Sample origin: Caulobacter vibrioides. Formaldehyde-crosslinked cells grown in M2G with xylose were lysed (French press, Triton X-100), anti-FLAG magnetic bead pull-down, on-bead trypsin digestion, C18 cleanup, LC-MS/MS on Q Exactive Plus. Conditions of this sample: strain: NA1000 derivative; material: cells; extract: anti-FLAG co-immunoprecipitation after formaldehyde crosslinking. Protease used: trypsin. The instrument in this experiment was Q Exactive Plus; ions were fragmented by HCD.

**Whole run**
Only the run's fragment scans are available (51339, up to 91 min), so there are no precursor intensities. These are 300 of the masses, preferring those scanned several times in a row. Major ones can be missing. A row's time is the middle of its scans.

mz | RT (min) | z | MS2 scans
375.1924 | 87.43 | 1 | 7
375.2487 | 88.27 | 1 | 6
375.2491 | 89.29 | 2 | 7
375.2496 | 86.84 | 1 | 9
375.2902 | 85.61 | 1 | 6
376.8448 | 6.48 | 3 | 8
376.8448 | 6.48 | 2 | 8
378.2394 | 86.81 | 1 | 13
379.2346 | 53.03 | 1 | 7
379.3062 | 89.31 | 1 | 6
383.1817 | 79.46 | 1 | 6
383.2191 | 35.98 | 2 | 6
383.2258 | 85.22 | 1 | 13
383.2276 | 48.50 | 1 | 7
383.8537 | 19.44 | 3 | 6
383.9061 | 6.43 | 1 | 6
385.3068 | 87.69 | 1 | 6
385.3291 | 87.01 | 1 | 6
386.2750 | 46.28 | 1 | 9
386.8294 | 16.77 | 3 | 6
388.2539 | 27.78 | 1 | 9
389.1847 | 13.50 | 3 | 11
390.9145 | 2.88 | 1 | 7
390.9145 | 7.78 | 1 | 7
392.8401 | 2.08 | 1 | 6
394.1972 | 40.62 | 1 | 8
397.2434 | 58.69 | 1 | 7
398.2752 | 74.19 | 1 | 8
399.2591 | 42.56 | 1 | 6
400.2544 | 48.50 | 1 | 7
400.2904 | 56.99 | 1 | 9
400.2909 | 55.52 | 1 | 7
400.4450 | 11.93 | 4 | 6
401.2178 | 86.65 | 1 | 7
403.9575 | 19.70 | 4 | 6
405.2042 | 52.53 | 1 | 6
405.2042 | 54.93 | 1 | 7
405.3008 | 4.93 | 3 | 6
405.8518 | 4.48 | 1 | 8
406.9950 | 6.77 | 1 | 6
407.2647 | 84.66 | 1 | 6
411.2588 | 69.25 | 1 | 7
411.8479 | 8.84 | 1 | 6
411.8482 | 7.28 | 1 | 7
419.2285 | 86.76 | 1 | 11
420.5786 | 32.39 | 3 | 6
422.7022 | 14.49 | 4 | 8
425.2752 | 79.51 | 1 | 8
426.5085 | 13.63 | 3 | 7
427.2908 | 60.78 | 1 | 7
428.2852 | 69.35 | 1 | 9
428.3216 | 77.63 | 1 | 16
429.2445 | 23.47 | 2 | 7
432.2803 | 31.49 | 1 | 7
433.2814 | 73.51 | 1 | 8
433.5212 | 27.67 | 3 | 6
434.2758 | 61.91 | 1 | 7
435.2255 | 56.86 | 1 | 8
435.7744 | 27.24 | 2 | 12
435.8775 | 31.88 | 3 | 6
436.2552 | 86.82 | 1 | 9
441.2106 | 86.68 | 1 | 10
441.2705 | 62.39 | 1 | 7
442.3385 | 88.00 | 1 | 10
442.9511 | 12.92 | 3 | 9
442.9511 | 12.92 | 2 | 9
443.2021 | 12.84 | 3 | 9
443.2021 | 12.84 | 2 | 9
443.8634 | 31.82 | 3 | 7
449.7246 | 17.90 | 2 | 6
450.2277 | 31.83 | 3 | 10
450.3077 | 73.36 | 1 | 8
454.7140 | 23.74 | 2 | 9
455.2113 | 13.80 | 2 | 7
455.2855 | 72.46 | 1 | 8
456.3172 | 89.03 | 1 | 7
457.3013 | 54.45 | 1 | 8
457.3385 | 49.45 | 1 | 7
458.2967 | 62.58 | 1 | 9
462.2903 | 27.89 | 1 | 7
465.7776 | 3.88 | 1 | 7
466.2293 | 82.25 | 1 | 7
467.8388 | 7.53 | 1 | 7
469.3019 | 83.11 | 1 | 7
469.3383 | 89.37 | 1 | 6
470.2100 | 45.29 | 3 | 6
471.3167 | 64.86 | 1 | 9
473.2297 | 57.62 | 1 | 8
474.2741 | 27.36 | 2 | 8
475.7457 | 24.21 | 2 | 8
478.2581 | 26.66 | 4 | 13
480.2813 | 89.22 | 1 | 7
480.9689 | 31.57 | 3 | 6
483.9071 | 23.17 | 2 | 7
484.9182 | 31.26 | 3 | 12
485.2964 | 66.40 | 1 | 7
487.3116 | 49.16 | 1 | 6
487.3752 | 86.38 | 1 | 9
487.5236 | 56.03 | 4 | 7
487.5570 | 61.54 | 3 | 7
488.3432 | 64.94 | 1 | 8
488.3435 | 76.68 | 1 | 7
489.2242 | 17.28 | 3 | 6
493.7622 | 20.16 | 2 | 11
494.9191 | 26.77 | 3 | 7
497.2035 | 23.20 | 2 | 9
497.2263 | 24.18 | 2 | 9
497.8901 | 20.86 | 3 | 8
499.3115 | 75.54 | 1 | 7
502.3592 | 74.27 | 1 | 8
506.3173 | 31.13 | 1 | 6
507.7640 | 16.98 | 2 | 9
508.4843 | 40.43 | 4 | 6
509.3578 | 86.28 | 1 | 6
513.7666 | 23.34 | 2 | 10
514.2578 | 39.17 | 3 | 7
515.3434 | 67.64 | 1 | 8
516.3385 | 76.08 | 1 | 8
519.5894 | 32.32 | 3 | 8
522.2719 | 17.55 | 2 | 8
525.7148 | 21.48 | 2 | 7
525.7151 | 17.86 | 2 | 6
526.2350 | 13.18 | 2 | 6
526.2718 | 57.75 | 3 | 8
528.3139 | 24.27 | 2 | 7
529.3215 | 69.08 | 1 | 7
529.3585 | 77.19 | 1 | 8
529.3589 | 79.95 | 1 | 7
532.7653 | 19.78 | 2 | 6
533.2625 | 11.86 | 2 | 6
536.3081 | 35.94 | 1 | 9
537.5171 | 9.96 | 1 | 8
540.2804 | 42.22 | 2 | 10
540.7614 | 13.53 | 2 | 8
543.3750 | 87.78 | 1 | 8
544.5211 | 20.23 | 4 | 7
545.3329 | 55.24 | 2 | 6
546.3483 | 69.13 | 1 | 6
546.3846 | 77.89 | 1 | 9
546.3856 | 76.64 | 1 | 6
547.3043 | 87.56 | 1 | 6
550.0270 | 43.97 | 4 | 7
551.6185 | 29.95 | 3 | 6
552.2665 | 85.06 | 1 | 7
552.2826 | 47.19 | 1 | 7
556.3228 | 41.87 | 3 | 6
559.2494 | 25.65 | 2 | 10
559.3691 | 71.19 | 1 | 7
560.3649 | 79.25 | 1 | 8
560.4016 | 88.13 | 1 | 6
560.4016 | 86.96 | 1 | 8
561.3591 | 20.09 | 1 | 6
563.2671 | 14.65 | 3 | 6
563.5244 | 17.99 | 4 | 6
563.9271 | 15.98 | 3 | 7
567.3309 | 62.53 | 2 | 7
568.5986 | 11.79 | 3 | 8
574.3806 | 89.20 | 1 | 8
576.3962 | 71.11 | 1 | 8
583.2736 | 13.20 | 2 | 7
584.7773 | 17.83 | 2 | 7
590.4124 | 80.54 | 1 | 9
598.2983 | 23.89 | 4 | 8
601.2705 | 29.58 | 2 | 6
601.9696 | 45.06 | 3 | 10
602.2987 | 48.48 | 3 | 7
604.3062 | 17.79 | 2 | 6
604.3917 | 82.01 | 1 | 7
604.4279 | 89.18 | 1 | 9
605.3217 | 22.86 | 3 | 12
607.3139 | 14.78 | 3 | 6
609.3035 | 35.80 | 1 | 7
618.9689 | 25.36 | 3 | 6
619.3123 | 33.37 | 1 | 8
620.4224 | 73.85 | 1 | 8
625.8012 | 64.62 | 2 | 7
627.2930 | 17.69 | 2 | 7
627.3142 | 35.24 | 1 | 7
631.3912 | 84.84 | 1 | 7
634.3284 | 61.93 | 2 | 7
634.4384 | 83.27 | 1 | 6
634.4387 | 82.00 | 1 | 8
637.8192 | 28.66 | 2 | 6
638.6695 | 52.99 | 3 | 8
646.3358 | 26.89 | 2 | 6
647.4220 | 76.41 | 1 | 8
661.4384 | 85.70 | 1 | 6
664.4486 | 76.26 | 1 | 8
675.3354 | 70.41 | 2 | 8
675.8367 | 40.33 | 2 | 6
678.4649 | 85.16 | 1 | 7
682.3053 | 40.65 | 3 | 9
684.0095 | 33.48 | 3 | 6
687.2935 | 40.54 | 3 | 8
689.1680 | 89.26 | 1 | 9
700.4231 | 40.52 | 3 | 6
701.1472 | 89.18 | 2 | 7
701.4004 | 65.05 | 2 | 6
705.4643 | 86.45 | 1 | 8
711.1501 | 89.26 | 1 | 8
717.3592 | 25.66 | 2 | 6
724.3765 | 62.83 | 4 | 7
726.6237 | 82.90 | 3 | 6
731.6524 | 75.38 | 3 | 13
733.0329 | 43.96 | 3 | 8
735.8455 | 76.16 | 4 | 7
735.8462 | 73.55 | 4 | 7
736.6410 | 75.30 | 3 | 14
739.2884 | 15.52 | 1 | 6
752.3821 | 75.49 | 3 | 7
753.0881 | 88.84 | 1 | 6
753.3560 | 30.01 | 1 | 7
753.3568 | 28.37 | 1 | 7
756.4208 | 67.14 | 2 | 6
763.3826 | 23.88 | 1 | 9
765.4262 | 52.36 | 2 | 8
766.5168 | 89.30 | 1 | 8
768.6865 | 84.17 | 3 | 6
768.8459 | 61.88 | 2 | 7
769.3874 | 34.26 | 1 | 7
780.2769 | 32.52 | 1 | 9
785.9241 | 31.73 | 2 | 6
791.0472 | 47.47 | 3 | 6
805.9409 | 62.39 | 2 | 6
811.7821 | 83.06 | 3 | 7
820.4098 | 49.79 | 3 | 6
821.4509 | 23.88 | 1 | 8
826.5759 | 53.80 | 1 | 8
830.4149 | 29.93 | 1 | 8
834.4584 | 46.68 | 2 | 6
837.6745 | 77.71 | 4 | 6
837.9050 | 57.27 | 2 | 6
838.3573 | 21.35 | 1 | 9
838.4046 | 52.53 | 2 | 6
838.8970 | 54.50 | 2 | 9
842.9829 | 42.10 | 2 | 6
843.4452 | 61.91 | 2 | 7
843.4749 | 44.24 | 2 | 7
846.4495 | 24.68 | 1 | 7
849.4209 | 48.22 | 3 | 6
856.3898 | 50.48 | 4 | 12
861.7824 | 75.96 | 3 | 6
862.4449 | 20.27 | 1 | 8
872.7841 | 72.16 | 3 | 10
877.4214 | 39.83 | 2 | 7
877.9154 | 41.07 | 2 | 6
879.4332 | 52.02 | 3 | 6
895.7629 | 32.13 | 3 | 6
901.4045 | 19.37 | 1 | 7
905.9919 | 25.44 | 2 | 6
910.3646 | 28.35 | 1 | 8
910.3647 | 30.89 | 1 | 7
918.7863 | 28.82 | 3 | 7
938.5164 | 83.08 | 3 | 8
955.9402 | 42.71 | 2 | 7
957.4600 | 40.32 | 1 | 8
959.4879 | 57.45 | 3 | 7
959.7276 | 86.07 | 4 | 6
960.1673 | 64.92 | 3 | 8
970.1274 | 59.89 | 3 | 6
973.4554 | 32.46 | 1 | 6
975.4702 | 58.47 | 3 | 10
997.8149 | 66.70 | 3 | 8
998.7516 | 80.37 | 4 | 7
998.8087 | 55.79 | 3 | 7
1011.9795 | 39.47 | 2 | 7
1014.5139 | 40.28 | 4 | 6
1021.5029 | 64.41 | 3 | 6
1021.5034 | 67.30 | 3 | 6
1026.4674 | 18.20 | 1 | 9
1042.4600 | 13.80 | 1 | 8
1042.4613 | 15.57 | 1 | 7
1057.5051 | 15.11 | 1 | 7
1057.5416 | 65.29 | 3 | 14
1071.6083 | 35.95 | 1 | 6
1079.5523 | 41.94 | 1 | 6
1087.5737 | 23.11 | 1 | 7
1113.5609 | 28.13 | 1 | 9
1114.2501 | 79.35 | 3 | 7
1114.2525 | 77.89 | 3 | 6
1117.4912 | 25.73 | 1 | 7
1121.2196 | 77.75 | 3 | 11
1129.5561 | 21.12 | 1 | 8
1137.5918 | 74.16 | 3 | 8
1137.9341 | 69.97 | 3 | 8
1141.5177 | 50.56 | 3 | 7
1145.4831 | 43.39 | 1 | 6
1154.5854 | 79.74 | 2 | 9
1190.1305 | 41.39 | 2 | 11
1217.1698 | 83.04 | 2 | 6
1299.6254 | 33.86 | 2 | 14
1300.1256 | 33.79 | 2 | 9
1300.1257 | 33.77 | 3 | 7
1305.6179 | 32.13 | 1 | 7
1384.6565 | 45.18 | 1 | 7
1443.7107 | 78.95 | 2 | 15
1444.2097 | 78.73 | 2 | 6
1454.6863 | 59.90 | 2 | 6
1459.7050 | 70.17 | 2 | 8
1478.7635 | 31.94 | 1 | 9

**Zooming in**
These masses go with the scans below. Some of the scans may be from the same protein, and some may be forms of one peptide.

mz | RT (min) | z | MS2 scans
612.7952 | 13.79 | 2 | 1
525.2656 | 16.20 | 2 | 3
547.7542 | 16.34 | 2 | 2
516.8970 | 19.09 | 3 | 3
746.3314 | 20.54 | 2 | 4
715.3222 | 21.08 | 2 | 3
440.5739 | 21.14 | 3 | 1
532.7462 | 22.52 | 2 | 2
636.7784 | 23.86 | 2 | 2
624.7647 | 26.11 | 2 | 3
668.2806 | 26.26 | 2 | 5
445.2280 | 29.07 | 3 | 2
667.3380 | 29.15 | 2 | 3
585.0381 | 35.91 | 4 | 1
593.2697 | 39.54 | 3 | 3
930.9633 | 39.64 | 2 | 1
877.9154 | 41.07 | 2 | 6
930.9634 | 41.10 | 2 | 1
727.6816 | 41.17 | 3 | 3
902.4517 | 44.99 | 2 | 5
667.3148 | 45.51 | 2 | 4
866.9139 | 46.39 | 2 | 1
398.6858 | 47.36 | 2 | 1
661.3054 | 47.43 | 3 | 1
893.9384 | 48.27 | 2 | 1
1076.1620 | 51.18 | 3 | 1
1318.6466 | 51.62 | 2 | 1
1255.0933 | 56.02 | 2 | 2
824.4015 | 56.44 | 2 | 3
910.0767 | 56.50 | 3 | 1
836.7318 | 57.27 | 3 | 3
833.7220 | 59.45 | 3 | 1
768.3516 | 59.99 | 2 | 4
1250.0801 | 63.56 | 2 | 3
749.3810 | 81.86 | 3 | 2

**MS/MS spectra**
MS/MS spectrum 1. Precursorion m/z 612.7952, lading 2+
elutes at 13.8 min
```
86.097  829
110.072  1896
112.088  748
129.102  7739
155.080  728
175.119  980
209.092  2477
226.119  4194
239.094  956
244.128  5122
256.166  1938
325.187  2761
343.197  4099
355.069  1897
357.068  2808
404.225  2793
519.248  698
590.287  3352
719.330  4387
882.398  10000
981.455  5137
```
Matched peaks: 175.119 y1, 882.398 y7, 981.455 y8, 244.128 b2, 343.197 b3, 226.119 b2-H2O, 325.187 b3-H2O, 112.088 imm(R-NH3)
Suggested sequence: DKVM(+15.99)M(+15.99)GAERR (prob. 0.90)
Protein: ATP-dependent zinc metalloprotease FtsH (ftsH, B8H444)

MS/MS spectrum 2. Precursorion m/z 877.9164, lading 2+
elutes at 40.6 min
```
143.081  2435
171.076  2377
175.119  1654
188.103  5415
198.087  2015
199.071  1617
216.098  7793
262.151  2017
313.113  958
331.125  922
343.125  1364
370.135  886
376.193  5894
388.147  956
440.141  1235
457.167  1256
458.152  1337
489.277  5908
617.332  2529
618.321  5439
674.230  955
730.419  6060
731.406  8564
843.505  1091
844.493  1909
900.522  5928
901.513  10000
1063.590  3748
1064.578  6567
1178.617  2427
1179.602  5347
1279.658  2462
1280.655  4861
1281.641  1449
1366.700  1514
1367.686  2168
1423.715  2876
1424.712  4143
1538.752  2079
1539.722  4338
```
Matched peaks: 175.119 y1, 262.151 y2, 376.193 y3, 489.277 y4, 618.321 y5, 731.406 y6, 844.493 y7, 901.513 y8, 1064.578 y9, 1179.602 y10, 1280.655 y11, 1367.686 y12, 1424.712 y13, 1539.722 y14, 216.098 b2, 331.125 b3, 388.147 b4, 198.087 b2-H2O, 199.071 b2-NH3, 313.113 b3-H2O, 370.135 b4-H2O, 457.167 b5-H2O, 458.152 b5-NH3, 674.230 b7-NH3, 188.103 a2
Suggested sequence: NTDGSTDYGILQ(+0.98)INSR (prob. 0.95)
Protein: Lysozyme C (LYZ, P00698, Gallus gallus), a common contaminant

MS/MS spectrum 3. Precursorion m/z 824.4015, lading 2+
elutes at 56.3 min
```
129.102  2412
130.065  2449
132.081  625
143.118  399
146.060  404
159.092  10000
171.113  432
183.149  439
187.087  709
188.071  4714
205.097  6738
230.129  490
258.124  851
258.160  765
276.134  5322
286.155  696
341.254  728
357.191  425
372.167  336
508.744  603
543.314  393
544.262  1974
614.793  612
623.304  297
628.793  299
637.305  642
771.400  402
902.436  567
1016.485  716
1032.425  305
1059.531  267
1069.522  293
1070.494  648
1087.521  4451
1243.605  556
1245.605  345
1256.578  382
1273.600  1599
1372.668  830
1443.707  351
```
Matched peaks: 205.097 y1, 276.134 y2, 341.254 b3, 543.314 b5, 771.400 b8, 902.436 b9, 1016.485 b10, 508.744 b10²⁺, 1087.521 b11, 544.262 b11²⁺, 1273.600 b12, 637.305 b12²⁺, 1372.668 b13, 1443.707 b14, 187.087 y1-H2O, 258.124 y2-H2O, 357.191 y3-H2O, 1070.494 b11-NH3, 1256.578 b12-NH3, 628.793 b12-NH3²⁺, 1059.531 a11, 1245.605 a12, 143.118 int VA-CO, 171.113 int VA, 258.160 int WV-CO, 286.155 int WV, 372.167 int NAW, 159.092 imm(W)
Suggested sequence: KIVSDGNGMNAWVAW (prob. 0.99)
Protein: Lysozyme C (LYZ, P00698, Gallus gallus), a common contaminant

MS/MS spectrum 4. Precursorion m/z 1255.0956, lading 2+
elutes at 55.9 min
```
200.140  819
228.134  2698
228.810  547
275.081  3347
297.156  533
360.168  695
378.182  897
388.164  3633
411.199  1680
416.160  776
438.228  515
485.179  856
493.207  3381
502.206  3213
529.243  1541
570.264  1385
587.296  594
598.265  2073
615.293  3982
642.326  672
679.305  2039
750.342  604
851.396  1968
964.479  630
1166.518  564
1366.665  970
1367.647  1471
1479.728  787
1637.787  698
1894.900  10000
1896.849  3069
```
Matched peaks: 378.182 y3, 493.207 y4, 679.305 y6, 750.342 y7, 851.396 y8, 964.479 y9, 1166.518 y11, 1366.665 y13, 1479.728 y14, 1637.787 y16, 1894.900 y18, 228.134 b2, 388.164 b3, 502.206 b4, 615.293 b5, 485.179 b4-NH3, 598.265 b5-NH3, 200.140 a2, 360.168 a3, 587.296 a5, 275.081 int C(+57.02)N, 416.160 int PC(+57.02)SA, 529.243 int PC(+57.02)SAL, 642.326 int PC(+57.02)SALL
Suggested sequence: NLC(+57.02)NIPC(+57.02)SALLSSDITASVN(+0.98)C(+57.02)AK (prob. 0.99)
Protein: Lysozyme C (LYZ, P00698, Gallus gallus), a common contaminant

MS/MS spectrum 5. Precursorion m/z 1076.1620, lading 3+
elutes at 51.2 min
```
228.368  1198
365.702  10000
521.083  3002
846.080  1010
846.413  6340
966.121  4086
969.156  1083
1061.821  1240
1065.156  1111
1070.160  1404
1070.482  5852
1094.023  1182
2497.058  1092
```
Matched peaks: 365.702 y7²⁺, 966.121 y25³⁺, 2497.058 b21, 1070.160 precursor-H2O³⁺, 1070.482 precursor-NH3³⁺
Suggested sequence: NTDGSTDYGILQINSRWWC(+57.02)NDGRTPGSR (prob. 0.60)
Protein: Lysozyme C (LYZ, P00698, Gallus gallus), a common contaminant, if the peptide is right

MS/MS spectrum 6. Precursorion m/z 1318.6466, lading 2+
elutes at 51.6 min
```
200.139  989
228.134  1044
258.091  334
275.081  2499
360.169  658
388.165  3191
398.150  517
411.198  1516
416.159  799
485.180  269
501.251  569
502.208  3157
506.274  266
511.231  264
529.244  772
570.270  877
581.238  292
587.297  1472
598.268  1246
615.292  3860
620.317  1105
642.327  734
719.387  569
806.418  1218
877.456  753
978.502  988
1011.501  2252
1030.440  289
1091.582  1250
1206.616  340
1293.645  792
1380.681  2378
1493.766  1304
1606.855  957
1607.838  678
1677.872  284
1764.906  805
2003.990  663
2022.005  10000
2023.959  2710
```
Compared with scan 4, the neutral mass is about 127.10 Da heavier. The peaks in common include that scan's b2, b3, b4 and b5. Moved by the same mass: that scan's y4 to 620.317 (y5 here), y6 to 806.418 (y7 here), y7 to 877.456 (y8 here), y8 to 978.502 (y9 here), y9 to 1091.582 (y10 here).
Matched peaks: 506.274 y4, 620.317 y5, 719.387 y6, 806.418 y7, 877.456 y8, 978.502 y9, 1091.582 y10, 1206.616 y11, 1293.645 y12, 1380.681 y13, 1493.766 y14, 1606.855 y15, 1677.872 y16, 1764.906 y17, 2022.005 y19, 1011.501 y19²⁺, 228.134 b2, 388.165 b3, 502.208 b4, 615.292 b5, 1030.440 b9, 2003.990 y19-H2O, 485.180 b4-NH3, 598.268 b5-NH3, 200.139 a2, 360.169 a3, 587.297 a5, 258.091 int PC(+57.02), 275.081 int C(+57.02)N, 416.159 int PC(+57.02)SA, 501.251 int LC(+57.02)NI, 529.244 int PC(+57.02)SAL, 642.327 int PC(+57.02)SALL
Suggested sequence: NLC(+57.02)NIPC(+57.02)SALLSSDITASVNC(+57.02)AKK (prob. 0.99)
Protein: Lysozyme C (LYZ, P00698, Gallus gallus), a common contaminant

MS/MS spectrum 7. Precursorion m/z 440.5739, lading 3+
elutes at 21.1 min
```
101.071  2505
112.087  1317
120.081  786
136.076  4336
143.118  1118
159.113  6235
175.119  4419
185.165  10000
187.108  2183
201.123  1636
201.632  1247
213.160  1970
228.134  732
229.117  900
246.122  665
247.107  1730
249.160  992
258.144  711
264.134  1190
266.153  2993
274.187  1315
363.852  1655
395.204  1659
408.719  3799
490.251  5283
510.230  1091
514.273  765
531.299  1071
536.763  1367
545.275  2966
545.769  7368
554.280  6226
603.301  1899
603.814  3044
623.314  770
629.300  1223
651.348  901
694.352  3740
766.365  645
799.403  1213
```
Matched peaks: 175.119 y1, 201.632 y3²⁺, 531.299 y4, 266.153 y4²⁺, 408.719 y7²⁺, 490.251 y8²⁺, 554.280 y9²⁺, 603.814 y10²⁺, 213.160 b2, 514.273 y4-NH3, 629.300 y5-NH3, 799.403 y7-NH3, 545.275 y9-H2O²⁺, 545.769 y9-NH3²⁺, 185.165 a2, 201.123 int LD-CO, 228.134 int VQ, 229.117 int LD, 101.071 imm(Q), 112.087 imm(R-NH3), 136.076 imm(Y)
Suggested sequence: LVQYGLDEARR (prob. 0.99)
Protein: ATP-dependent zinc metalloprotease FtsH (ftsH, B8H444)
Likely also present: SVALDYGR (2+), giving 187.108 b2, 258.144 b3, 395.204 y3, 510.230 y4, 623.314 y5, 694.352 y6

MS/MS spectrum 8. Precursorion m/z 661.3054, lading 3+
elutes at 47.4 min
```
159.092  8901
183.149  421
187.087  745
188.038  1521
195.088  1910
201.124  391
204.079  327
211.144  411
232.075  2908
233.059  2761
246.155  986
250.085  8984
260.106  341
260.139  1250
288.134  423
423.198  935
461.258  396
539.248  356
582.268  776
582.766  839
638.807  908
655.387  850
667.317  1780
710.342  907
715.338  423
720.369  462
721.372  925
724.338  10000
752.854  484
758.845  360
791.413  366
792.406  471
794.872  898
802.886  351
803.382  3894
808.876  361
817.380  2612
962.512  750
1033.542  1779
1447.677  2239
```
Matched peaks: 250.085 y2, 195.088 b2, 423.198 b4, 582.268 b10²⁺, 638.807 b11²⁺, 667.317 b12²⁺, 1447.677 b13, 724.338 b13²⁺, 817.380 b14²⁺, 232.075 y2-H2O, 715.338 b13-H2O²⁺, 201.124 int SL, 260.106 int VC(+57.02), 159.092 imm(W), 582.766 b10²⁺+i
Suggested sequence: HGLDNYRGYSLGNWVC(+57.02)A (prob. 0.99)
Protein: Lysozyme C (LYZ, P00698, Gallus gallus), a common contaminant

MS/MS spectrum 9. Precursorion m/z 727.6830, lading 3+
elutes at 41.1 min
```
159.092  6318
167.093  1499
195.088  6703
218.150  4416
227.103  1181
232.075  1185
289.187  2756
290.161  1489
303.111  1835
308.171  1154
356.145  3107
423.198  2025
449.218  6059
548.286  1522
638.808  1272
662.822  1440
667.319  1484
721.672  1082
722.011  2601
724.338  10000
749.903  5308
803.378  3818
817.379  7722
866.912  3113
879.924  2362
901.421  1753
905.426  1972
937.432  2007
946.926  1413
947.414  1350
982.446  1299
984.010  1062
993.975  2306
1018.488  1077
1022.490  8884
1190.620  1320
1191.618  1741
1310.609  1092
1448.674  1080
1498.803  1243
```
Against scan 8, this peptide measures about 199.13 Da heavier. Shared peaks include that scan's b2, b4, b11²⁺, b12²⁺, b13²⁺ and b14²⁺. Shifted by that mass: that scan's y2 to 449.218 (y4 here).
Matched peaks: 218.150 y2, 289.187 y3, 449.218 y4, 548.286 y5, 905.426 y8, 879.924 y15²⁺, 937.432 y16²⁺, 993.975 y17²⁺, 1022.490 y18²⁺, 195.088 b2, 308.171 b3, 423.198 b4, 638.808 b11²⁺, 667.319 b12²⁺, 724.338 b13²⁺, 817.379 b14²⁺, 866.912 b15²⁺, 946.926 b16²⁺, 982.446 b17²⁺, 290.161 b3-H2O, 167.093 a2, 721.672 precursor-H2O³⁺, 722.011 precursor-NH3³⁺, 232.075 int C(+57.02)A, 303.111 int C(+57.02)AA, 159.092 imm(W)
Suggested sequence: HGLDNYRGYSLGNWVC(+57.02)AAK (prob. 0.99)
Protein: Lysozyme C (LYZ, P00698, Gallus gallus), a common contaminant

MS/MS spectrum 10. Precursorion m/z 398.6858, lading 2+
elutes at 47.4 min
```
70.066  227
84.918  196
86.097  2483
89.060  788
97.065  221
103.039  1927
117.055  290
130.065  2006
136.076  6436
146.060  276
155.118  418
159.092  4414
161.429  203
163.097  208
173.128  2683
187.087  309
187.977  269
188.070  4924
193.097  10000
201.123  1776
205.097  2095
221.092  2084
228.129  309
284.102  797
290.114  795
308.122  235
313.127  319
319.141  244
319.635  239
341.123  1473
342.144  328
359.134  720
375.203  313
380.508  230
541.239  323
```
Matched peaks: 205.097 y1, 319.141 y2, 221.092 b2, 308.122 b3, 187.087 y1-H2O, 359.134 y3-NH3, 290.114 b3-H2O, 193.097 a2, 173.128 int SL-CO, 201.123 int SL, 86.097 imm(L/I), 136.076 imm(Y), 159.092 imm(W)
Suggested sequence: GYSLGNW (prob. 0.95)
Protein: Lysozyme C (LYZ, P00698, Gallus gallus), a common contaminant

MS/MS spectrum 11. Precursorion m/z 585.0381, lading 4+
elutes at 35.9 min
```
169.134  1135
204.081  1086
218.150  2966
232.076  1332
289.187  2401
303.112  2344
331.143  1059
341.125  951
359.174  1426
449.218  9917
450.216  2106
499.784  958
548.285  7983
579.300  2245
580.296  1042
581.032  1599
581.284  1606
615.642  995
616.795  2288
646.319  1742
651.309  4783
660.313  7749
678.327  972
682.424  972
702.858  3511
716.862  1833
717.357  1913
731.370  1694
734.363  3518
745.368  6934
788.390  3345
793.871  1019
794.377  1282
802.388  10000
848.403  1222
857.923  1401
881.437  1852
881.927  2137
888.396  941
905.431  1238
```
Against scan 9, this peptide measures about 156.10 Da heavier. Shared peaks include that scan's y2, y3, y4, y5 and y8. Shifted by that mass, divided by the ion's charge: that scan's b4 to 579.300 (b5 here), b11²⁺ to 716.862 (b12²⁺ here), b12²⁺ to 745.368 (b13²⁺ here), b13²⁺ to 802.388 (b14²⁺ here).
Matched peaks: 218.150 y2, 289.187 y3, 449.218 y4, 548.285 y5, 734.363 y6, 848.403 y7, 905.431 y8, 579.300 b5, 616.795 b10²⁺, 660.313 b11²⁺, 716.862 b12²⁺, 745.368 b13²⁺, 802.388 b14²⁺, 359.174 y6-NH3²⁺, 888.396 y8-NH3, 651.309 b11-H2O²⁺, 793.871 b14-NH3²⁺, 204.081 int C(+57.02)A-CO, 232.076 int C(+57.02)A, 303.112 int C(+57.02)AA, 331.143 int VC(+57.02)A, 717.357 b12²⁺+i, 794.377 b14-NH3²⁺+i
Suggested sequence: RHGLDNYRGYSLGNWVC(+57.02)AAK (prob. 0.99)
Protein: Lysozyme C (LYZ, P00698, Gallus gallus), a common contaminant

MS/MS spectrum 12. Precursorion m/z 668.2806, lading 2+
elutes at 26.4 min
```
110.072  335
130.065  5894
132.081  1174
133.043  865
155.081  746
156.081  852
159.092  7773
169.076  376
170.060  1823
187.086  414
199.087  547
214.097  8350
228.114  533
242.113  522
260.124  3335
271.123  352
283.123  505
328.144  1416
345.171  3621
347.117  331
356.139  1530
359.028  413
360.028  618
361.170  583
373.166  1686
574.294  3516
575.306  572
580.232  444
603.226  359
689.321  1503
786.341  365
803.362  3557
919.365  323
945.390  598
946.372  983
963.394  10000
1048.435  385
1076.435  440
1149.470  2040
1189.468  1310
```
Matched peaks: 260.124 y3, 361.170 y4, 574.294 y6, 689.321 y7, 803.362 y8, 963.394 y9, 1149.470 y10, 373.166 b2, 1076.435 b8, 242.113 y3-H2O, 786.341 y8-NH3, 945.390 y9-H2O, 946.372 y9-NH3, 1048.435 a8, 155.081 int PG, 347.117 int WC(+57.02), 133.043 imm(C(cam)), 159.092 imm(W)
Suggested sequence: WWC(+57.02)NDGRTPGS (prob. 0.99)
Protein: Lysozyme C (LYZ, P00698, Gallus gallus), a common contaminant

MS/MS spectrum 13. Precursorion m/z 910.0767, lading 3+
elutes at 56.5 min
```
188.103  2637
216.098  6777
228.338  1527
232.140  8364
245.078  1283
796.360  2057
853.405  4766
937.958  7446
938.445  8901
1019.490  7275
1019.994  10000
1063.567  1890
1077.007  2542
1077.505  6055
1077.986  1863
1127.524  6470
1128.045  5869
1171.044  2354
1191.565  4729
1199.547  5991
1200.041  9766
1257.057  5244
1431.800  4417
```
Matched peaks: 232.140 y2, 796.360 y12²⁺, 937.958 y15²⁺, 1019.490 y16²⁺, 1077.007 y17²⁺, 1127.524 y18²⁺, 1171.044 y19²⁺, 1199.547 y20²⁺, 1257.057 y21²⁺, 216.098 b2, 188.103 a2, 1019.994 y16²⁺+i, 1077.505 y17²⁺+i, 1200.041 y20²⁺+i
Suggested sequence: NTDGSTDYGILQINSRWWC(+57.02)NDGR (prob. 0.90)
Protein: Lysozyme C (LYZ, P00698, Gallus gallus), a common contaminant

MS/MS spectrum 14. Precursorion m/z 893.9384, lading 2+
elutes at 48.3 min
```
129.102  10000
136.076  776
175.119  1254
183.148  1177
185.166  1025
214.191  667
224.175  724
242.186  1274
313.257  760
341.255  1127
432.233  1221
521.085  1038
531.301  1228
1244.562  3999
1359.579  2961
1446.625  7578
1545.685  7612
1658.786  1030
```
Matched peaks: 175.119 y1, 432.233 y3, 531.301 y4, 1244.562 y11, 1359.579 y12, 1446.625 y13, 1545.685 y14, 1658.786 y15, 242.186 b2, 341.255 b3, 224.175 b2-H2O, 214.191 a2, 313.257 a3
Suggested sequence: KIVSDGN(-17.03)GMNAWVAWR (prob. 0.35); alternatively KIVSDGNGMN(-17.03)AWVAWR (prob. 0.35)
These differ only in where the modification sits.
Protein: Lysozyme C (LYZ, P00698, Gallus gallus), a common contaminant, if the peptide is right

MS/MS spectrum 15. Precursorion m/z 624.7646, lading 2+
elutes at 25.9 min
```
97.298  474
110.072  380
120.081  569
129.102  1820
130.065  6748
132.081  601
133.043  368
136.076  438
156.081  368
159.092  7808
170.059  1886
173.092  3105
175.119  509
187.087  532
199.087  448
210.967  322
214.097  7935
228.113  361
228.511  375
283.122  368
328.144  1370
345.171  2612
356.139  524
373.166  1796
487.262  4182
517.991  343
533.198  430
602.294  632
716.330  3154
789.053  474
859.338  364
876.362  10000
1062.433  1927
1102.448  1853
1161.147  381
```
Relative to scan 12, the neutral mass is about 87.03 Da lighter. Shared peaks include that scan's b2. Shifted by that mass: that scan's y3 to 173.092 (y2 here), y6 to 487.262 (y5 here), y7 to 602.294 (y6 here), y8 to 716.330 (y7 here), y9 to 876.362 (y8 here).
Matched peaks: 173.092 y2, 487.262 y5, 602.294 y6, 716.330 y7, 876.362 y8, 1062.433 y9, 373.166 b2, 533.198 b3, 859.338 y8-NH3, 345.171 a2, 133.043 imm(C(cam)), 159.092 imm(W)
Suggested sequence: WWC(+57.02)NDGRTPG (prob. 0.99)
Protein: Lysozyme C (LYZ, P00698, Gallus gallus), a common contaminant

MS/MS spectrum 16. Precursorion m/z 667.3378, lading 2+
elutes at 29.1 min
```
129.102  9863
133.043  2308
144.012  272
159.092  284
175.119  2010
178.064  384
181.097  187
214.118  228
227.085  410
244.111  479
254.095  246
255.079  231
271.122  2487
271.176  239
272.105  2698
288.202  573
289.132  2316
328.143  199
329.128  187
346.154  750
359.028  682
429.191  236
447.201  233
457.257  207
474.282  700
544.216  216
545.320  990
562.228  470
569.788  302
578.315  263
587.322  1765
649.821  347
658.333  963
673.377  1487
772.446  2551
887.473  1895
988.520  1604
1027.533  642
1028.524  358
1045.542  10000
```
Matched peaks: 175.119 y1, 288.202 y2, 474.282 y3, 545.320 y4, 673.377 y5, 772.446 y6, 887.473 y7, 988.520 y8, 1045.542 y9, 587.322 y10²⁺, 289.132 b2, 346.154 b3, 447.201 b4, 562.228 b5, 271.176 y2-NH3, 457.257 y3-NH3, 1027.533 y9-H2O, 1028.524 y9-NH3, 578.315 y10-H2O²⁺, 271.122 b2-H2O, 272.105 b2-NH3, 328.143 b3-H2O, 329.128 b3-NH3, 429.191 b4-H2O, 544.216 b5-H2O, 133.043 a1, 658.333 precursor-H2O²⁺, 159.092 imm(W)
Suggested sequence: C(+57.02)KGTDVQAWIR (prob. 0.99)
Protein: Lysozyme C (LYZ, P00698, Gallus gallus), a common contaminant

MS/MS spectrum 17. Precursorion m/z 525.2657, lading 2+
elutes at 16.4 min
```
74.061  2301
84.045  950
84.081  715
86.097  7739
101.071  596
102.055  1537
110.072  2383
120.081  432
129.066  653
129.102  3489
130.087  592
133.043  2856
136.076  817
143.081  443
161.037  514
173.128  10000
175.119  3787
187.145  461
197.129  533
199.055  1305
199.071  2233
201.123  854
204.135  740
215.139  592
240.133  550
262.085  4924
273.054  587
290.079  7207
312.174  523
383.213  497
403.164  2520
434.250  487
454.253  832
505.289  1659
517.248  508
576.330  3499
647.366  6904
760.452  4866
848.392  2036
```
Matched peaks: 175.119 y1, 434.250 y3, 505.289 y4, 576.330 y5, 647.366 y6, 760.452 y7, 290.079 b2, 403.164 b3, 133.043 a1, 262.085 a2, 143.081 int AA, 84.045 imm(E-H2O), 84.081 imm(K-NH3), 86.097 imm(L/I), 102.055 imm(E)
Suggested sequence: C(+57.02)ELAAAMKR (prob. 0.99)
Protein: Lysozyme C (LYZ, P00698, Gallus gallus), a common contaminant

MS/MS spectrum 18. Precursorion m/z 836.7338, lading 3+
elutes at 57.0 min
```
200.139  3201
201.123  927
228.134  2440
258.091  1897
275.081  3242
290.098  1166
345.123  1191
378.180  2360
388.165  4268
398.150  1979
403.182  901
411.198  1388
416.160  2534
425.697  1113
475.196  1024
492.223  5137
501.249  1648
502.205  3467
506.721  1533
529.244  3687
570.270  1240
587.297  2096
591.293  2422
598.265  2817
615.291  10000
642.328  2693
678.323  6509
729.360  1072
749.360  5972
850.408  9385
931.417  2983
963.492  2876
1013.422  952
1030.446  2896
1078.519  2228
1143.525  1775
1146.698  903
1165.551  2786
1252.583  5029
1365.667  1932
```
Compared with scan 4, the neutral mass is about 1.00 Da lighter. The peaks in common include that scan's b2, b3, b4, b5 and y3. Shifted by that mass: scan 4's y6 to 678.323, y7 to 749.360, y8 to 850.408, y9 to 963.492, y13 to 1365.667.
Matched peaks: 378.180 y3, 492.223 y4, 591.293 y5, 678.323 y6, 749.360 y7, 850.408 y8, 963.492 y9, 1078.519 y10, 1165.551 y11, 1252.583 y12, 1365.667 y13, 228.134 b2, 388.165 b3, 502.205 b4, 615.291 b5, 1030.446 b9, 1143.525 b10, 201.123 y2-NH3, 475.196 y4-NH3, 598.265 b5-NH3, 1013.422 b9-NH3, 200.139 a2, 587.297 a5, 258.091 int PC(+57.02), 275.081 int C(+57.02)N, 290.098 int SSD, 345.123 int PC(+57.02)S, 403.182 int LSSD, 416.160 int PC(+57.02)SA, 501.249 int LC(+57.02)NI, 529.244 int PC(+57.02)SAL, 642.328 int PC(+57.02)SALL
Suggested sequence: NLC(+57.02)NIPC(+57.02)SALLSSDITASVNC(+57.02)AK (prob. 0.99)
Protein: Lysozyme C (LYZ, P00698, Gallus gallus), a common contaminant

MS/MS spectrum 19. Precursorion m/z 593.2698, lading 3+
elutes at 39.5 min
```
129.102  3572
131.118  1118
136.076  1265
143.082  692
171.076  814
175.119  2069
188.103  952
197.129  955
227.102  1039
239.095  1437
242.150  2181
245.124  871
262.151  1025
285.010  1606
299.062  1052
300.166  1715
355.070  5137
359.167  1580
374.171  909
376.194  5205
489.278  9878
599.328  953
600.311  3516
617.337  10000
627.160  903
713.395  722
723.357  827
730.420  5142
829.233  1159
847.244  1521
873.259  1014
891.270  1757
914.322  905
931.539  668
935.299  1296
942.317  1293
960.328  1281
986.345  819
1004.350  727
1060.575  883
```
Matched peaks: 175.119 y1, 262.151 y2, 376.194 y3, 489.278 y4, 617.337 y5, 730.420 y6, 935.299 b9, 245.124 y2-NH3, 359.167 y3-NH3, 599.328 y5-H2O, 600.311 y5-NH3, 300.166 y5-H2O²⁺, 713.395 y6-NH3, 188.103 a2, 242.150 int LQ, 136.076 imm(Y)
Suggested sequence: NTDGSTDYGILQINSR and an aluminium ion in place of three protons (+23.958 Da), position not fixed by the fragments (prob. 0.40)
Protein: Lysozyme C (LYZ, P00698, Gallus gallus), a common contaminant, if the peptide is right

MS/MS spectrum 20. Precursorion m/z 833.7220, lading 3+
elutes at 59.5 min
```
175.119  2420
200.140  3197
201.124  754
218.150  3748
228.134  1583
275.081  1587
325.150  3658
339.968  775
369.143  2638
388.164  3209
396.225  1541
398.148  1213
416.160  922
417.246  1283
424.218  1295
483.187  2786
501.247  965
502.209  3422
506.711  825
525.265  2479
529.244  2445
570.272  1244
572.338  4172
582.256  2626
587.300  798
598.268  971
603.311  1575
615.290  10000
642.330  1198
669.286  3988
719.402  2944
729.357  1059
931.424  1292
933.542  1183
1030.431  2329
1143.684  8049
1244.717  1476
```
Matched peaks: 218.150 y2, 369.143 y3, 483.187 y4, 582.256 y5, 669.286 y6, 228.134 b2, 388.164 b3, 502.209 b4, 615.290 b5, 201.124 y2-NH3, 598.268 b5-NH3, 200.140 a2, 587.300 a5, 275.081 int C(+57.02)N, 416.160 int PC(+57.02)SA, 501.247 int LC(+57.02)NI, 529.244 int PC(+57.02)SAL, 642.330 int PC(+57.02)SALL
Suggested sequence: NLC(+57.02)NIPC(+57.02)SALLSSDITASVNC(+47.98)AK (prob. 0.40)
Protein: Lysozyme C (LYZ, P00698, Gallus gallus), a common contaminant, if the peptide is right

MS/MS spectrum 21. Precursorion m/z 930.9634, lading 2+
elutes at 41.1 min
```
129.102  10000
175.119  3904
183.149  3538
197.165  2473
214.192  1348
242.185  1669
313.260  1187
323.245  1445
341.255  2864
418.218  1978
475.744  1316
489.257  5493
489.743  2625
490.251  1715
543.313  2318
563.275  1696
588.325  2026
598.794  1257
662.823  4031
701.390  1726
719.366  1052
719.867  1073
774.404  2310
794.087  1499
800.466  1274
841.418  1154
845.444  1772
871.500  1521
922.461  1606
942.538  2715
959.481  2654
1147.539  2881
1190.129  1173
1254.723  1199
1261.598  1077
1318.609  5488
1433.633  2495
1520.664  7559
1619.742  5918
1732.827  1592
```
Matched peaks: none made
Suggested sequence: no reliable match

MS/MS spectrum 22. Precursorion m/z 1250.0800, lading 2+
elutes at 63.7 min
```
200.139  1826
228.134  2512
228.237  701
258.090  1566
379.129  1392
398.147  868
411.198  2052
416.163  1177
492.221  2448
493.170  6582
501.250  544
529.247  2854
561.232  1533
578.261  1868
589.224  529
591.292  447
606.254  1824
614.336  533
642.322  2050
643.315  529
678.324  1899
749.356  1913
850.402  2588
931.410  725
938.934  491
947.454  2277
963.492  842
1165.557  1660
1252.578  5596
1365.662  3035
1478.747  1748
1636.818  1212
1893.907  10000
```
Against scan 18, the neutral mass is about 9.03 Da lighter. The peaks in common include that scan's y5, y6, y7, y8, y9, y11, y12 and y13. Shifted by that mass: scan 18's b3 to 379.129, b4 to 493.170, b5 to 606.254.
Matched peaks: 492.221 y4, 591.292 y5, 678.324 y6, 749.356 y7, 850.402 y8, 963.492 y9, 1165.557 y11, 1252.578 y12, 1365.662 y13, 1478.747 y14, 1636.818 y16, 1893.907 y18, 947.454 y18²⁺, 228.134 b2, 379.129 b3, 493.170 b4, 606.254 b5, 938.934 y18-NH3²⁺, 589.224 b5-NH3, 200.139 a2, 578.261 a5, 258.090 int PC(+57.02), 529.247 int PC(+57.02)SAL, 642.322 int PC(+57.02)SALL
Suggested sequence: NLC(+47.98)NIPC(+57.02)SALLSSDITASVNC(+57.02)AK (prob. 0.90)
Protein: Lysozyme C (LYZ, P00698, Gallus gallus), a common contaminant

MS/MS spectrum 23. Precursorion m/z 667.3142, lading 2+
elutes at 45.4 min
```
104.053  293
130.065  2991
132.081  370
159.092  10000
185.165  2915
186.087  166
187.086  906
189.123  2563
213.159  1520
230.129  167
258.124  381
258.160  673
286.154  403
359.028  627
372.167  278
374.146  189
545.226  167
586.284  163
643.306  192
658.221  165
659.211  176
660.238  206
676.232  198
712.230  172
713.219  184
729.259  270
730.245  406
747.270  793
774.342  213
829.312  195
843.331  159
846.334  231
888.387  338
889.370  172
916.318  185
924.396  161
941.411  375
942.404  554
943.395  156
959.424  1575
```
Matched peaks: 189.123 y2, 213.159 b2, 586.284 b6, 643.306 b7, 774.342 b8, 888.387 b9, 959.424 b10, 941.411 b10-H2O, 942.404 b10-NH3, 185.165 a2, 186.087 int NA, 230.129 int AW-CO, 258.124 int AW, 258.160 int WV-CO, 286.154 int WV, 372.167 int NAW, 374.146 int GMNA, 104.053 imm(M), 159.092 imm(W)
Suggested sequence: IVSDGNGMNAWVA (prob. 0.99)
Protein: Lysozyme C (LYZ, P00698, Gallus gallus), a common contaminant

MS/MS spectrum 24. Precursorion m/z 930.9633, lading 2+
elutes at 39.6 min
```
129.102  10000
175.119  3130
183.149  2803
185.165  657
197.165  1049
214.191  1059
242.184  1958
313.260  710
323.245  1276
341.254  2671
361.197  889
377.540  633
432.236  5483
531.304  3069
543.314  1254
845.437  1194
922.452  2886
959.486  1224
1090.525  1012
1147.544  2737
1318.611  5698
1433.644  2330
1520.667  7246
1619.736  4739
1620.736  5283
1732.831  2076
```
Matched peaks: none made
Suggested sequence: unknown

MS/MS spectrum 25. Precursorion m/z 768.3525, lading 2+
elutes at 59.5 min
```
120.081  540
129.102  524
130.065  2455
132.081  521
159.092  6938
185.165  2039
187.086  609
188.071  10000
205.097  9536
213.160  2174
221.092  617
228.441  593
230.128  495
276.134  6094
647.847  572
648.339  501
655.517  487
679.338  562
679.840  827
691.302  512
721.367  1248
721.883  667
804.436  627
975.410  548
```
Compared with scan 3, this peptide measures about 112.10 Da lighter. The peaks in common include that scan's y1 and y2. Moved by the same mass: scan 3's b11 to 975.410 (b10 here).
Matched peaks: 205.097 y1, 276.134 y2, 213.160 b2, 975.410 b10, 187.086 y1-H2O, 185.165 a2, 159.092 imm(W)
Suggested sequence: IVSDGNGM(+15.99)NAWVAW (prob. 0.80)
Protein: Lysozyme C (LYZ, P00698, Gallus gallus), a common contaminant, if the peptide is right

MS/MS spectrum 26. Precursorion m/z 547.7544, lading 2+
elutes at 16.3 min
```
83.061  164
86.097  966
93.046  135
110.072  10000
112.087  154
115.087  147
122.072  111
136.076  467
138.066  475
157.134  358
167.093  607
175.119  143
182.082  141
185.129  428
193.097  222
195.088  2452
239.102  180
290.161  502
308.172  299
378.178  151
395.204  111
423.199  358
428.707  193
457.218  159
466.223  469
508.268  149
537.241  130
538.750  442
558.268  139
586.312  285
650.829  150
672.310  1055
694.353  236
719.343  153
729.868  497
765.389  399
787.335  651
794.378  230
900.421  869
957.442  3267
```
Relative to scan 9, the neutral mass is about 1086.53 Da lighter. The peaks in common include scan 9's b2, b3 and b4.
Matched peaks: 182.082 y1, 239.102 y2, 395.204 y3, 558.268 y4, 672.310 y5, 787.335 y6, 900.421 y7, 957.442 y8, 195.088 b2, 308.172 b3, 423.199 b4, 537.241 b5, 428.707 b7²⁺, 457.218 b8²⁺, 378.178 y3-NH3, 290.161 b3-H2O, 167.093 a2, 538.750 precursor-H2O²⁺, 86.097 imm(L/I), 110.072 imm(H), 112.087 imm(R-NH3), 136.076 imm(Y)
Suggested sequence: HGLDNYRGY (prob. 0.99)
Protein: Lysozyme C (LYZ, P00698, Gallus gallus), a common contaminant

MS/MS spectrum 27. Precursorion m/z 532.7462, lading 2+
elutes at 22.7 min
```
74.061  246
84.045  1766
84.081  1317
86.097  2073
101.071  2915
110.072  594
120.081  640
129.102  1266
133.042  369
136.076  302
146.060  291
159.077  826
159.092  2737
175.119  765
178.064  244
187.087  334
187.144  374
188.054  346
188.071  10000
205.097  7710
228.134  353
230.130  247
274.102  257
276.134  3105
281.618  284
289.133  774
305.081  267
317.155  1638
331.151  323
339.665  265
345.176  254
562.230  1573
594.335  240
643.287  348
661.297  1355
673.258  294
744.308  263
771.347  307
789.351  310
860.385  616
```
Against scan 16, the neutral mass is about 269.18 Da lighter. The peaks in common include that scan's b2 and b5. Moved by the same mass: that scan's y3 to 205.097 (y1 here), y4 to 276.134 (y2 here).
Matched peaks: 205.097 y1, 276.134 y2, 289.133 b2, 562.230 b5, 281.618 b5²⁺, 661.297 b6, 331.151 b6²⁺, 789.351 b7, 860.385 b8, 187.087 y1-H2O, 643.287 b6-H2O, 771.347 b7-H2O, 133.042 a1, 159.077 int GT, 228.134 int VQ, 274.102 int GTD, 74.061 imm(T), 84.045 imm(Q-NH3), 84.081 imm(K-NH3), 101.071 imm(Q), 159.092 imm(W)
Suggested sequence: C(+57.02)KGTDVQAW (prob. 0.99)
Protein: Lysozyme C (LYZ, P00698, Gallus gallus), a common contaminant

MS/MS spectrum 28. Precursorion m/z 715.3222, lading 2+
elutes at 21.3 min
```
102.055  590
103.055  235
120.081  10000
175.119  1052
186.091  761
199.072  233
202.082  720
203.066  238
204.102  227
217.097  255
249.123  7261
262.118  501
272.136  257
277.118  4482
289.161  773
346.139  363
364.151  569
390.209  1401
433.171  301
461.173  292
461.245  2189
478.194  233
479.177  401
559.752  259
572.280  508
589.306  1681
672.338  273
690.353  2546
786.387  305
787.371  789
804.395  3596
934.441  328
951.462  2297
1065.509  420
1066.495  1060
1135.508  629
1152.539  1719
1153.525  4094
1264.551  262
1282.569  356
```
Matched peaks: 175.119 y1, 289.161 y2, 390.209 y3, 461.245 y4, 589.306 y5, 690.353 y6, 804.395 y7, 951.462 y8, 1066.495 y9, 1153.525 y10, 1282.569 y11, 277.118 b2, 364.151 b3, 479.177 b4, 272.136 y2-NH3, 572.280 y5-NH3, 672.338 y6-H2O, 786.387 y7-H2O, 787.371 y7-NH3, 934.441 y8-NH3, 1135.508 y10-H2O, 1264.551 y11-H2O, 346.139 b3-H2O, 249.123 a2, 203.066 int SN(+0.98), 262.118 int FN, 478.194 int N(+0.98)FNT, 102.055 imm(E), 120.081 imm(F)
Suggested sequence: FESN(+0.98)FNTQATNR (prob. 0.99)
Protein: Lysozyme C (LYZ, P00698, Gallus gallus), a common contaminant

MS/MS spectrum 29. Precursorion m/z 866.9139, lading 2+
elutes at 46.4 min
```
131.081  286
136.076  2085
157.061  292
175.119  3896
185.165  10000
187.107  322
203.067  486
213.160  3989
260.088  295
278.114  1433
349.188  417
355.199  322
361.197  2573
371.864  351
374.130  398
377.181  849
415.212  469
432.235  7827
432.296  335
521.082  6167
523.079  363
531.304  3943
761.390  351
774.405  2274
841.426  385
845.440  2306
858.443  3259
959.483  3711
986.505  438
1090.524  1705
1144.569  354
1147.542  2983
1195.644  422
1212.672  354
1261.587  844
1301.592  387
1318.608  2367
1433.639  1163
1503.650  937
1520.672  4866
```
Matched peaks: none made
Suggested sequence: unknown

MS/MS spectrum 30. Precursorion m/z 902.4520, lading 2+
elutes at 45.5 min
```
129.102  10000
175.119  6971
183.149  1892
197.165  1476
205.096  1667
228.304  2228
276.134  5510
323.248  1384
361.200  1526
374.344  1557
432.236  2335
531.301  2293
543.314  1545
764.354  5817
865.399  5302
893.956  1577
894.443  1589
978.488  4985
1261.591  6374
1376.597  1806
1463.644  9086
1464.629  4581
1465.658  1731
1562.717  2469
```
Compared with scan 3, the neutral mass is about 156.10 Da heavier. Recurring here: that scan's b5. Shifted by that mass: scan 3's y1 to 361.200 (y2 here), y2 to 432.236 (y3 here).
Matched peaks: 175.119 y1, 361.200 y2, 432.236 y3, 531.301 y4, 1261.591 y11, 1463.644 y13, 1562.717 y14, 543.314 b5, 323.248 b3-H2O
Suggested sequence: KIVSDGNGMNAWVAWR (prob. 0.99)
Protein: Lysozyme C (LYZ, P00698, Gallus gallus), a common contaminant

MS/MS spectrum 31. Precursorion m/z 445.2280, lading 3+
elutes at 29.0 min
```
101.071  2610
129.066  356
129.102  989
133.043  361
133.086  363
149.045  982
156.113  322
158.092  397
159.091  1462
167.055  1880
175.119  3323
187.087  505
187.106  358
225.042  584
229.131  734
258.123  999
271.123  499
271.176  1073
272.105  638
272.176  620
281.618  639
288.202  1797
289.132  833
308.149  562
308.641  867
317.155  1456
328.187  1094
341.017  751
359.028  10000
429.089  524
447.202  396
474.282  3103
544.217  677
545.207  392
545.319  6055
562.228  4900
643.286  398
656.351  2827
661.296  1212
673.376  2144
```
Same neutral mass as scan 16, in a different charge state and at about the same time. Recurring here: scan 16's b2, b4, b5, y1, y2, y3, y4 and y5.
Matched peaks: 175.119 y1, 288.202 y2, 474.282 y3, 545.319 y4, 673.376 y5, 289.132 b2, 447.202 b4, 562.228 b5, 281.618 b5²⁺, 661.296 b6, 158.092 y1-NH3, 271.176 y2-NH3, 229.131 y3-NH3²⁺, 656.351 y5-NH3, 271.123 b2-H2O, 272.105 b2-NH3, 544.217 b5-H2O, 545.207 b5-NH3, 643.286 b6-H2O, 133.043 a1, 258.123 int AW, 101.071 imm(Q), 159.091 imm(W)
Suggested sequence: C(+57.02)KGTDVQAWIR (prob. 0.99)
Protein: Lysozyme C (LYZ, P00698, Gallus gallus), a common contaminant

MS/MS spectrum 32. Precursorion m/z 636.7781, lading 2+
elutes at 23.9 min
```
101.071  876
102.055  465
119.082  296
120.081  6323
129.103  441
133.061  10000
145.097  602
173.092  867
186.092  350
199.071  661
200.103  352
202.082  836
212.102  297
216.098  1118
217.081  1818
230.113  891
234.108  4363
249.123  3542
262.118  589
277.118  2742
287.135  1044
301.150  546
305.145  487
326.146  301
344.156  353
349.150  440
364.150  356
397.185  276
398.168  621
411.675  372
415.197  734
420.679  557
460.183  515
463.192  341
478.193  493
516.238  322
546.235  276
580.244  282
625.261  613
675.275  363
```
Matched peaks: 133.061 y1, 234.108 y2, 305.145 y3, 277.118 b2, 364.150 b3, 478.193 b4, 625.261 b5, 216.098 y2-H2O, 217.081 y2-NH3, 287.135 y3-H2O, 415.197 y4-H2O, 516.238 y5-H2O, 460.183 b4-H2O, 249.123 a2, 145.097 int AT-CO, 173.092 int AT, 200.103 int QA, 202.082 int SN, 212.102 int TQ-H2O, 230.113 int TQ, 262.118 int NF, 301.150 int TQA, 326.146 int NTQ-H2O, 344.156 int NTQ, 349.150 int SNF, 463.192 int SNFN, 101.071 imm(Q), 102.055 imm(E), 120.081 imm(F)
Suggested sequence: FESNFNTQATN (prob. 0.99)
Protein: Lysozyme C (LYZ, P00698, Gallus gallus), a common contaminant

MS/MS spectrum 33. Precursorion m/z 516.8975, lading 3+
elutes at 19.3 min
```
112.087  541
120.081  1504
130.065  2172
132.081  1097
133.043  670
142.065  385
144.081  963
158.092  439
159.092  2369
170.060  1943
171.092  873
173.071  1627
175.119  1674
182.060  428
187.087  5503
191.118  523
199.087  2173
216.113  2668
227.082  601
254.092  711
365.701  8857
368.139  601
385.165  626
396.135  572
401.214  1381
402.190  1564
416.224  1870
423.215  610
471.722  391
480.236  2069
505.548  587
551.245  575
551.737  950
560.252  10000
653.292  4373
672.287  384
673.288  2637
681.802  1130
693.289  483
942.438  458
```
Matched peaks: 175.119 y1, 416.224 y4, 365.701 y7²⁺, 423.215 y8²⁺, 480.236 y9²⁺, 560.252 y10²⁺, 653.292 y11²⁺, 158.092 y1-NH3, 942.438 y9-NH3, 471.722 y9-NH3²⁺, 551.245 y10-H2O²⁺, 551.737 y10-NH3²⁺, 216.113 a1, 402.190 a2, 112.087 imm(R-NH3), 133.043 imm(C(cam)), 159.092 imm(W)
Suggested sequence: (+57.02)-WWC(+57.02)NDGRTPGSR (prob. 0.70)
Protein: Lysozyme C (LYZ, P00698, Gallus gallus), a common contaminant, if the peptide is right

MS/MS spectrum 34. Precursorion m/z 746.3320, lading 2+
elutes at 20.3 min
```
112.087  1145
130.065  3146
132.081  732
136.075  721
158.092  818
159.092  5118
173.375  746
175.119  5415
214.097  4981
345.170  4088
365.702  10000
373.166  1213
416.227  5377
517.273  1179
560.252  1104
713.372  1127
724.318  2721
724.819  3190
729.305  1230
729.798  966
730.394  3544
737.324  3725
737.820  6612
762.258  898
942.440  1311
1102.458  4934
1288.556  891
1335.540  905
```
Against scan 12, this peptide measures about 156.10 Da heavier. Recurring here: scan 12's b2. Shifted by that mass: that scan's y3 to 416.227 (y4 here), y4 to 517.273 (y5 here), y6 to 730.394 (y7 here).
Matched peaks: 175.119 y1, 416.227 y4, 517.273 y5, 730.394 y7, 365.702 y7²⁺, 560.252 y10²⁺, 373.166 b2, 158.092 y1-NH3, 713.372 y7-NH3, 942.440 y9-NH3, 1288.556 y11-NH3, 345.170 a2, 737.324 precursor-H2O²⁺, 737.820 precursor-NH3²⁺, 112.087 imm(R-NH3), 159.092 imm(W)
Suggested sequence: WWC(+57.02)NDGRTPGSR (prob. 0.90)
Protein: Lysozyme C (LYZ, P00698, Gallus gallus), a common contaminant

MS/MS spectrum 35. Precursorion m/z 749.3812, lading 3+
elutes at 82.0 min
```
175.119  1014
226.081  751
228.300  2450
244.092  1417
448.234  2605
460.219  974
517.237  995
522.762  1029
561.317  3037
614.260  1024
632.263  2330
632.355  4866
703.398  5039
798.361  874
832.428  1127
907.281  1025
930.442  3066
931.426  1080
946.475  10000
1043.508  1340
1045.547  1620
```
Matched peaks: 175.119 y1, 448.234 y4, 561.317 y5, 632.355 y6, 703.398 y7, 832.428 y8, 946.475 y9, 1045.547 y10, 460.219 b5, 226.081 int NE-H2O, 244.092 int NE, 517.237 int PGFSGA
Suggested sequence: GTPGFSGADLANLVNEAALMAAR (prob. 0.90)
Protein: ATP-dependent zinc metalloprotease FtsH (ftsH, B8H444)

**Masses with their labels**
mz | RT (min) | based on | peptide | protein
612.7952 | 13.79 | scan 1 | DKVM(+15.99)M(+15.99)GAERR | ftsH
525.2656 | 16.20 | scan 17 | C(+57.02)ELAAAMKR | LYZ of Gallus gallus, a contaminant
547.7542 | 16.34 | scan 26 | HGLDNYRGY | LYZ of Gallus gallus, a contaminant
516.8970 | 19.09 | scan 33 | (+57.02)-WWC(+57.02)NDGRTPGSR (uncertain) | LYZ of Gallus gallus, a contaminant, if the peptide is right
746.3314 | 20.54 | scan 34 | WWC(+57.02)NDGRTPGSR | LYZ of Gallus gallus, a contaminant
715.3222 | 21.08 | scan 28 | FESN(+0.98)FNTQATNR | LYZ of Gallus gallus, a contaminant
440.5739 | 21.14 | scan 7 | LVQYGLDEARR | ftsH
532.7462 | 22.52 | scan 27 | C(+57.02)KGTDVQAW | LYZ of Gallus gallus, a contaminant
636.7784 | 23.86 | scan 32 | FESNFNTQATN | LYZ of Gallus gallus, a contaminant
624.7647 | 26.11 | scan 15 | WWC(+57.02)NDGRTPG | LYZ of Gallus gallus, a contaminant
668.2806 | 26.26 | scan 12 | WWC(+57.02)NDGRTPGS | LYZ of Gallus gallus, a contaminant
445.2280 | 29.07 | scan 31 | C(+57.02)KGTDVQAWIR | LYZ of Gallus gallus, a contaminant
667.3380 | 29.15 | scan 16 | C(+57.02)KGTDVQAWIR | LYZ of Gallus gallus, a contaminant
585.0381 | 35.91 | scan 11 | RHGLDNYRGYSLGNWVC(+57.02)AAK | LYZ of Gallus gallus, a contaminant
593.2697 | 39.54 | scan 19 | NTDGSTDYGILQINSR and an aluminium ion in place of three protons (+23.958 Da), position not fixed by the fragments (only a guess) | LYZ of Gallus gallus, a contaminant, if the peptide is right
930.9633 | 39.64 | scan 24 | no label | -
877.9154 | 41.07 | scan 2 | NTDGSTDYGILQ(+0.98)INSR | LYZ of Gallus gallus, a contaminant
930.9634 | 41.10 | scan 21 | no label | -
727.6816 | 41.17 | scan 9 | HGLDNYRGYSLGNWVC(+57.02)AAK | LYZ of Gallus gallus, a contaminant
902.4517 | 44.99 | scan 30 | KIVSDGNGMNAWVAWR | LYZ of Gallus gallus, a contaminant
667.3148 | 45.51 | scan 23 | IVSDGNGMNAWVA | LYZ of Gallus gallus, a contaminant
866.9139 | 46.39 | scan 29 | no label | -
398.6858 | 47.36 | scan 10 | GYSLGNW | LYZ of Gallus gallus, a contaminant
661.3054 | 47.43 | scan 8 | HGLDNYRGYSLGNWVC(+57.02)A | LYZ of Gallus gallus, a contaminant
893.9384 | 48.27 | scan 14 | KIVSDGN(-17.03)GMNAWVAWR (only a guess) | LYZ of Gallus gallus, a contaminant, if the peptide is right
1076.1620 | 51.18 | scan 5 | NTDGSTDYGILQINSRWWC(+57.02)NDGRTPGSR (uncertain) | LYZ of Gallus gallus, a contaminant, if the peptide is right
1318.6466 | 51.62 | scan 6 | NLC(+57.02)NIPC(+57.02)SALLSSDITASVNC(+57.02)AKK | LYZ of Gallus gallus, a contaminant
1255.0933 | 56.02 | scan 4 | NLC(+57.02)NIPC(+57.02)SALLSSDITASVN(+0.98)C(+57.02)AK | LYZ of Gallus gallus, a contaminant
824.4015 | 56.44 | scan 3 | KIVSDGNGMNAWVAW | LYZ of Gallus gallus, a contaminant
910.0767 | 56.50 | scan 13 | NTDGSTDYGILQINSRWWC(+57.02)NDGR | LYZ of Gallus gallus, a contaminant
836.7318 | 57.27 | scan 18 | NLC(+57.02)NIPC(+57.02)SALLSSDITASVNC(+57.02)AK | LYZ of Gallus gallus, a contaminant
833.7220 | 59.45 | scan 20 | NLC(+57.02)NIPC(+57.02)SALLSSDITASVNC(+47.98)AK (only a guess) | LYZ of Gallus gallus, a contaminant, if the peptide is right
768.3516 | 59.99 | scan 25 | IVSDGNGM(+15.99)NAWVAW (uncertain) | LYZ of Gallus gallus, a contaminant, if the peptide is right
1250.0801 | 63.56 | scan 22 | NLC(+47.98)NIPC(+57.02)SALLSSDITASVNC(+57.02)AK | LYZ of Gallus gallus, a contaminant
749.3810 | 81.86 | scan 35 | GTPGFSGADLANLVNEAALMAAR | ftsH

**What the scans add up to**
- Scans 1, 7 and 35: 3 peptides of ATP-dependent zinc metalloprotease FtsH (ftsH, B8H444). These scans cover residues 351-373, 389-398 and 551-561 of its 626 residues.
- Scans 2, 3, 4, 6, 8, 9, 10, 11, 12, 13, 15, 16, 17, 18, 22, 23, 26, 27, 28, 30, 31, 32 and 34: 20 peptides of Lysozyme C (LYZ, P00698, Gallus gallus), a common contaminant. These scans cover residues 24-130 and 133-143 of its 147 residues. Scans 5, 14, 19, 20, 25 and 33 may belong here too.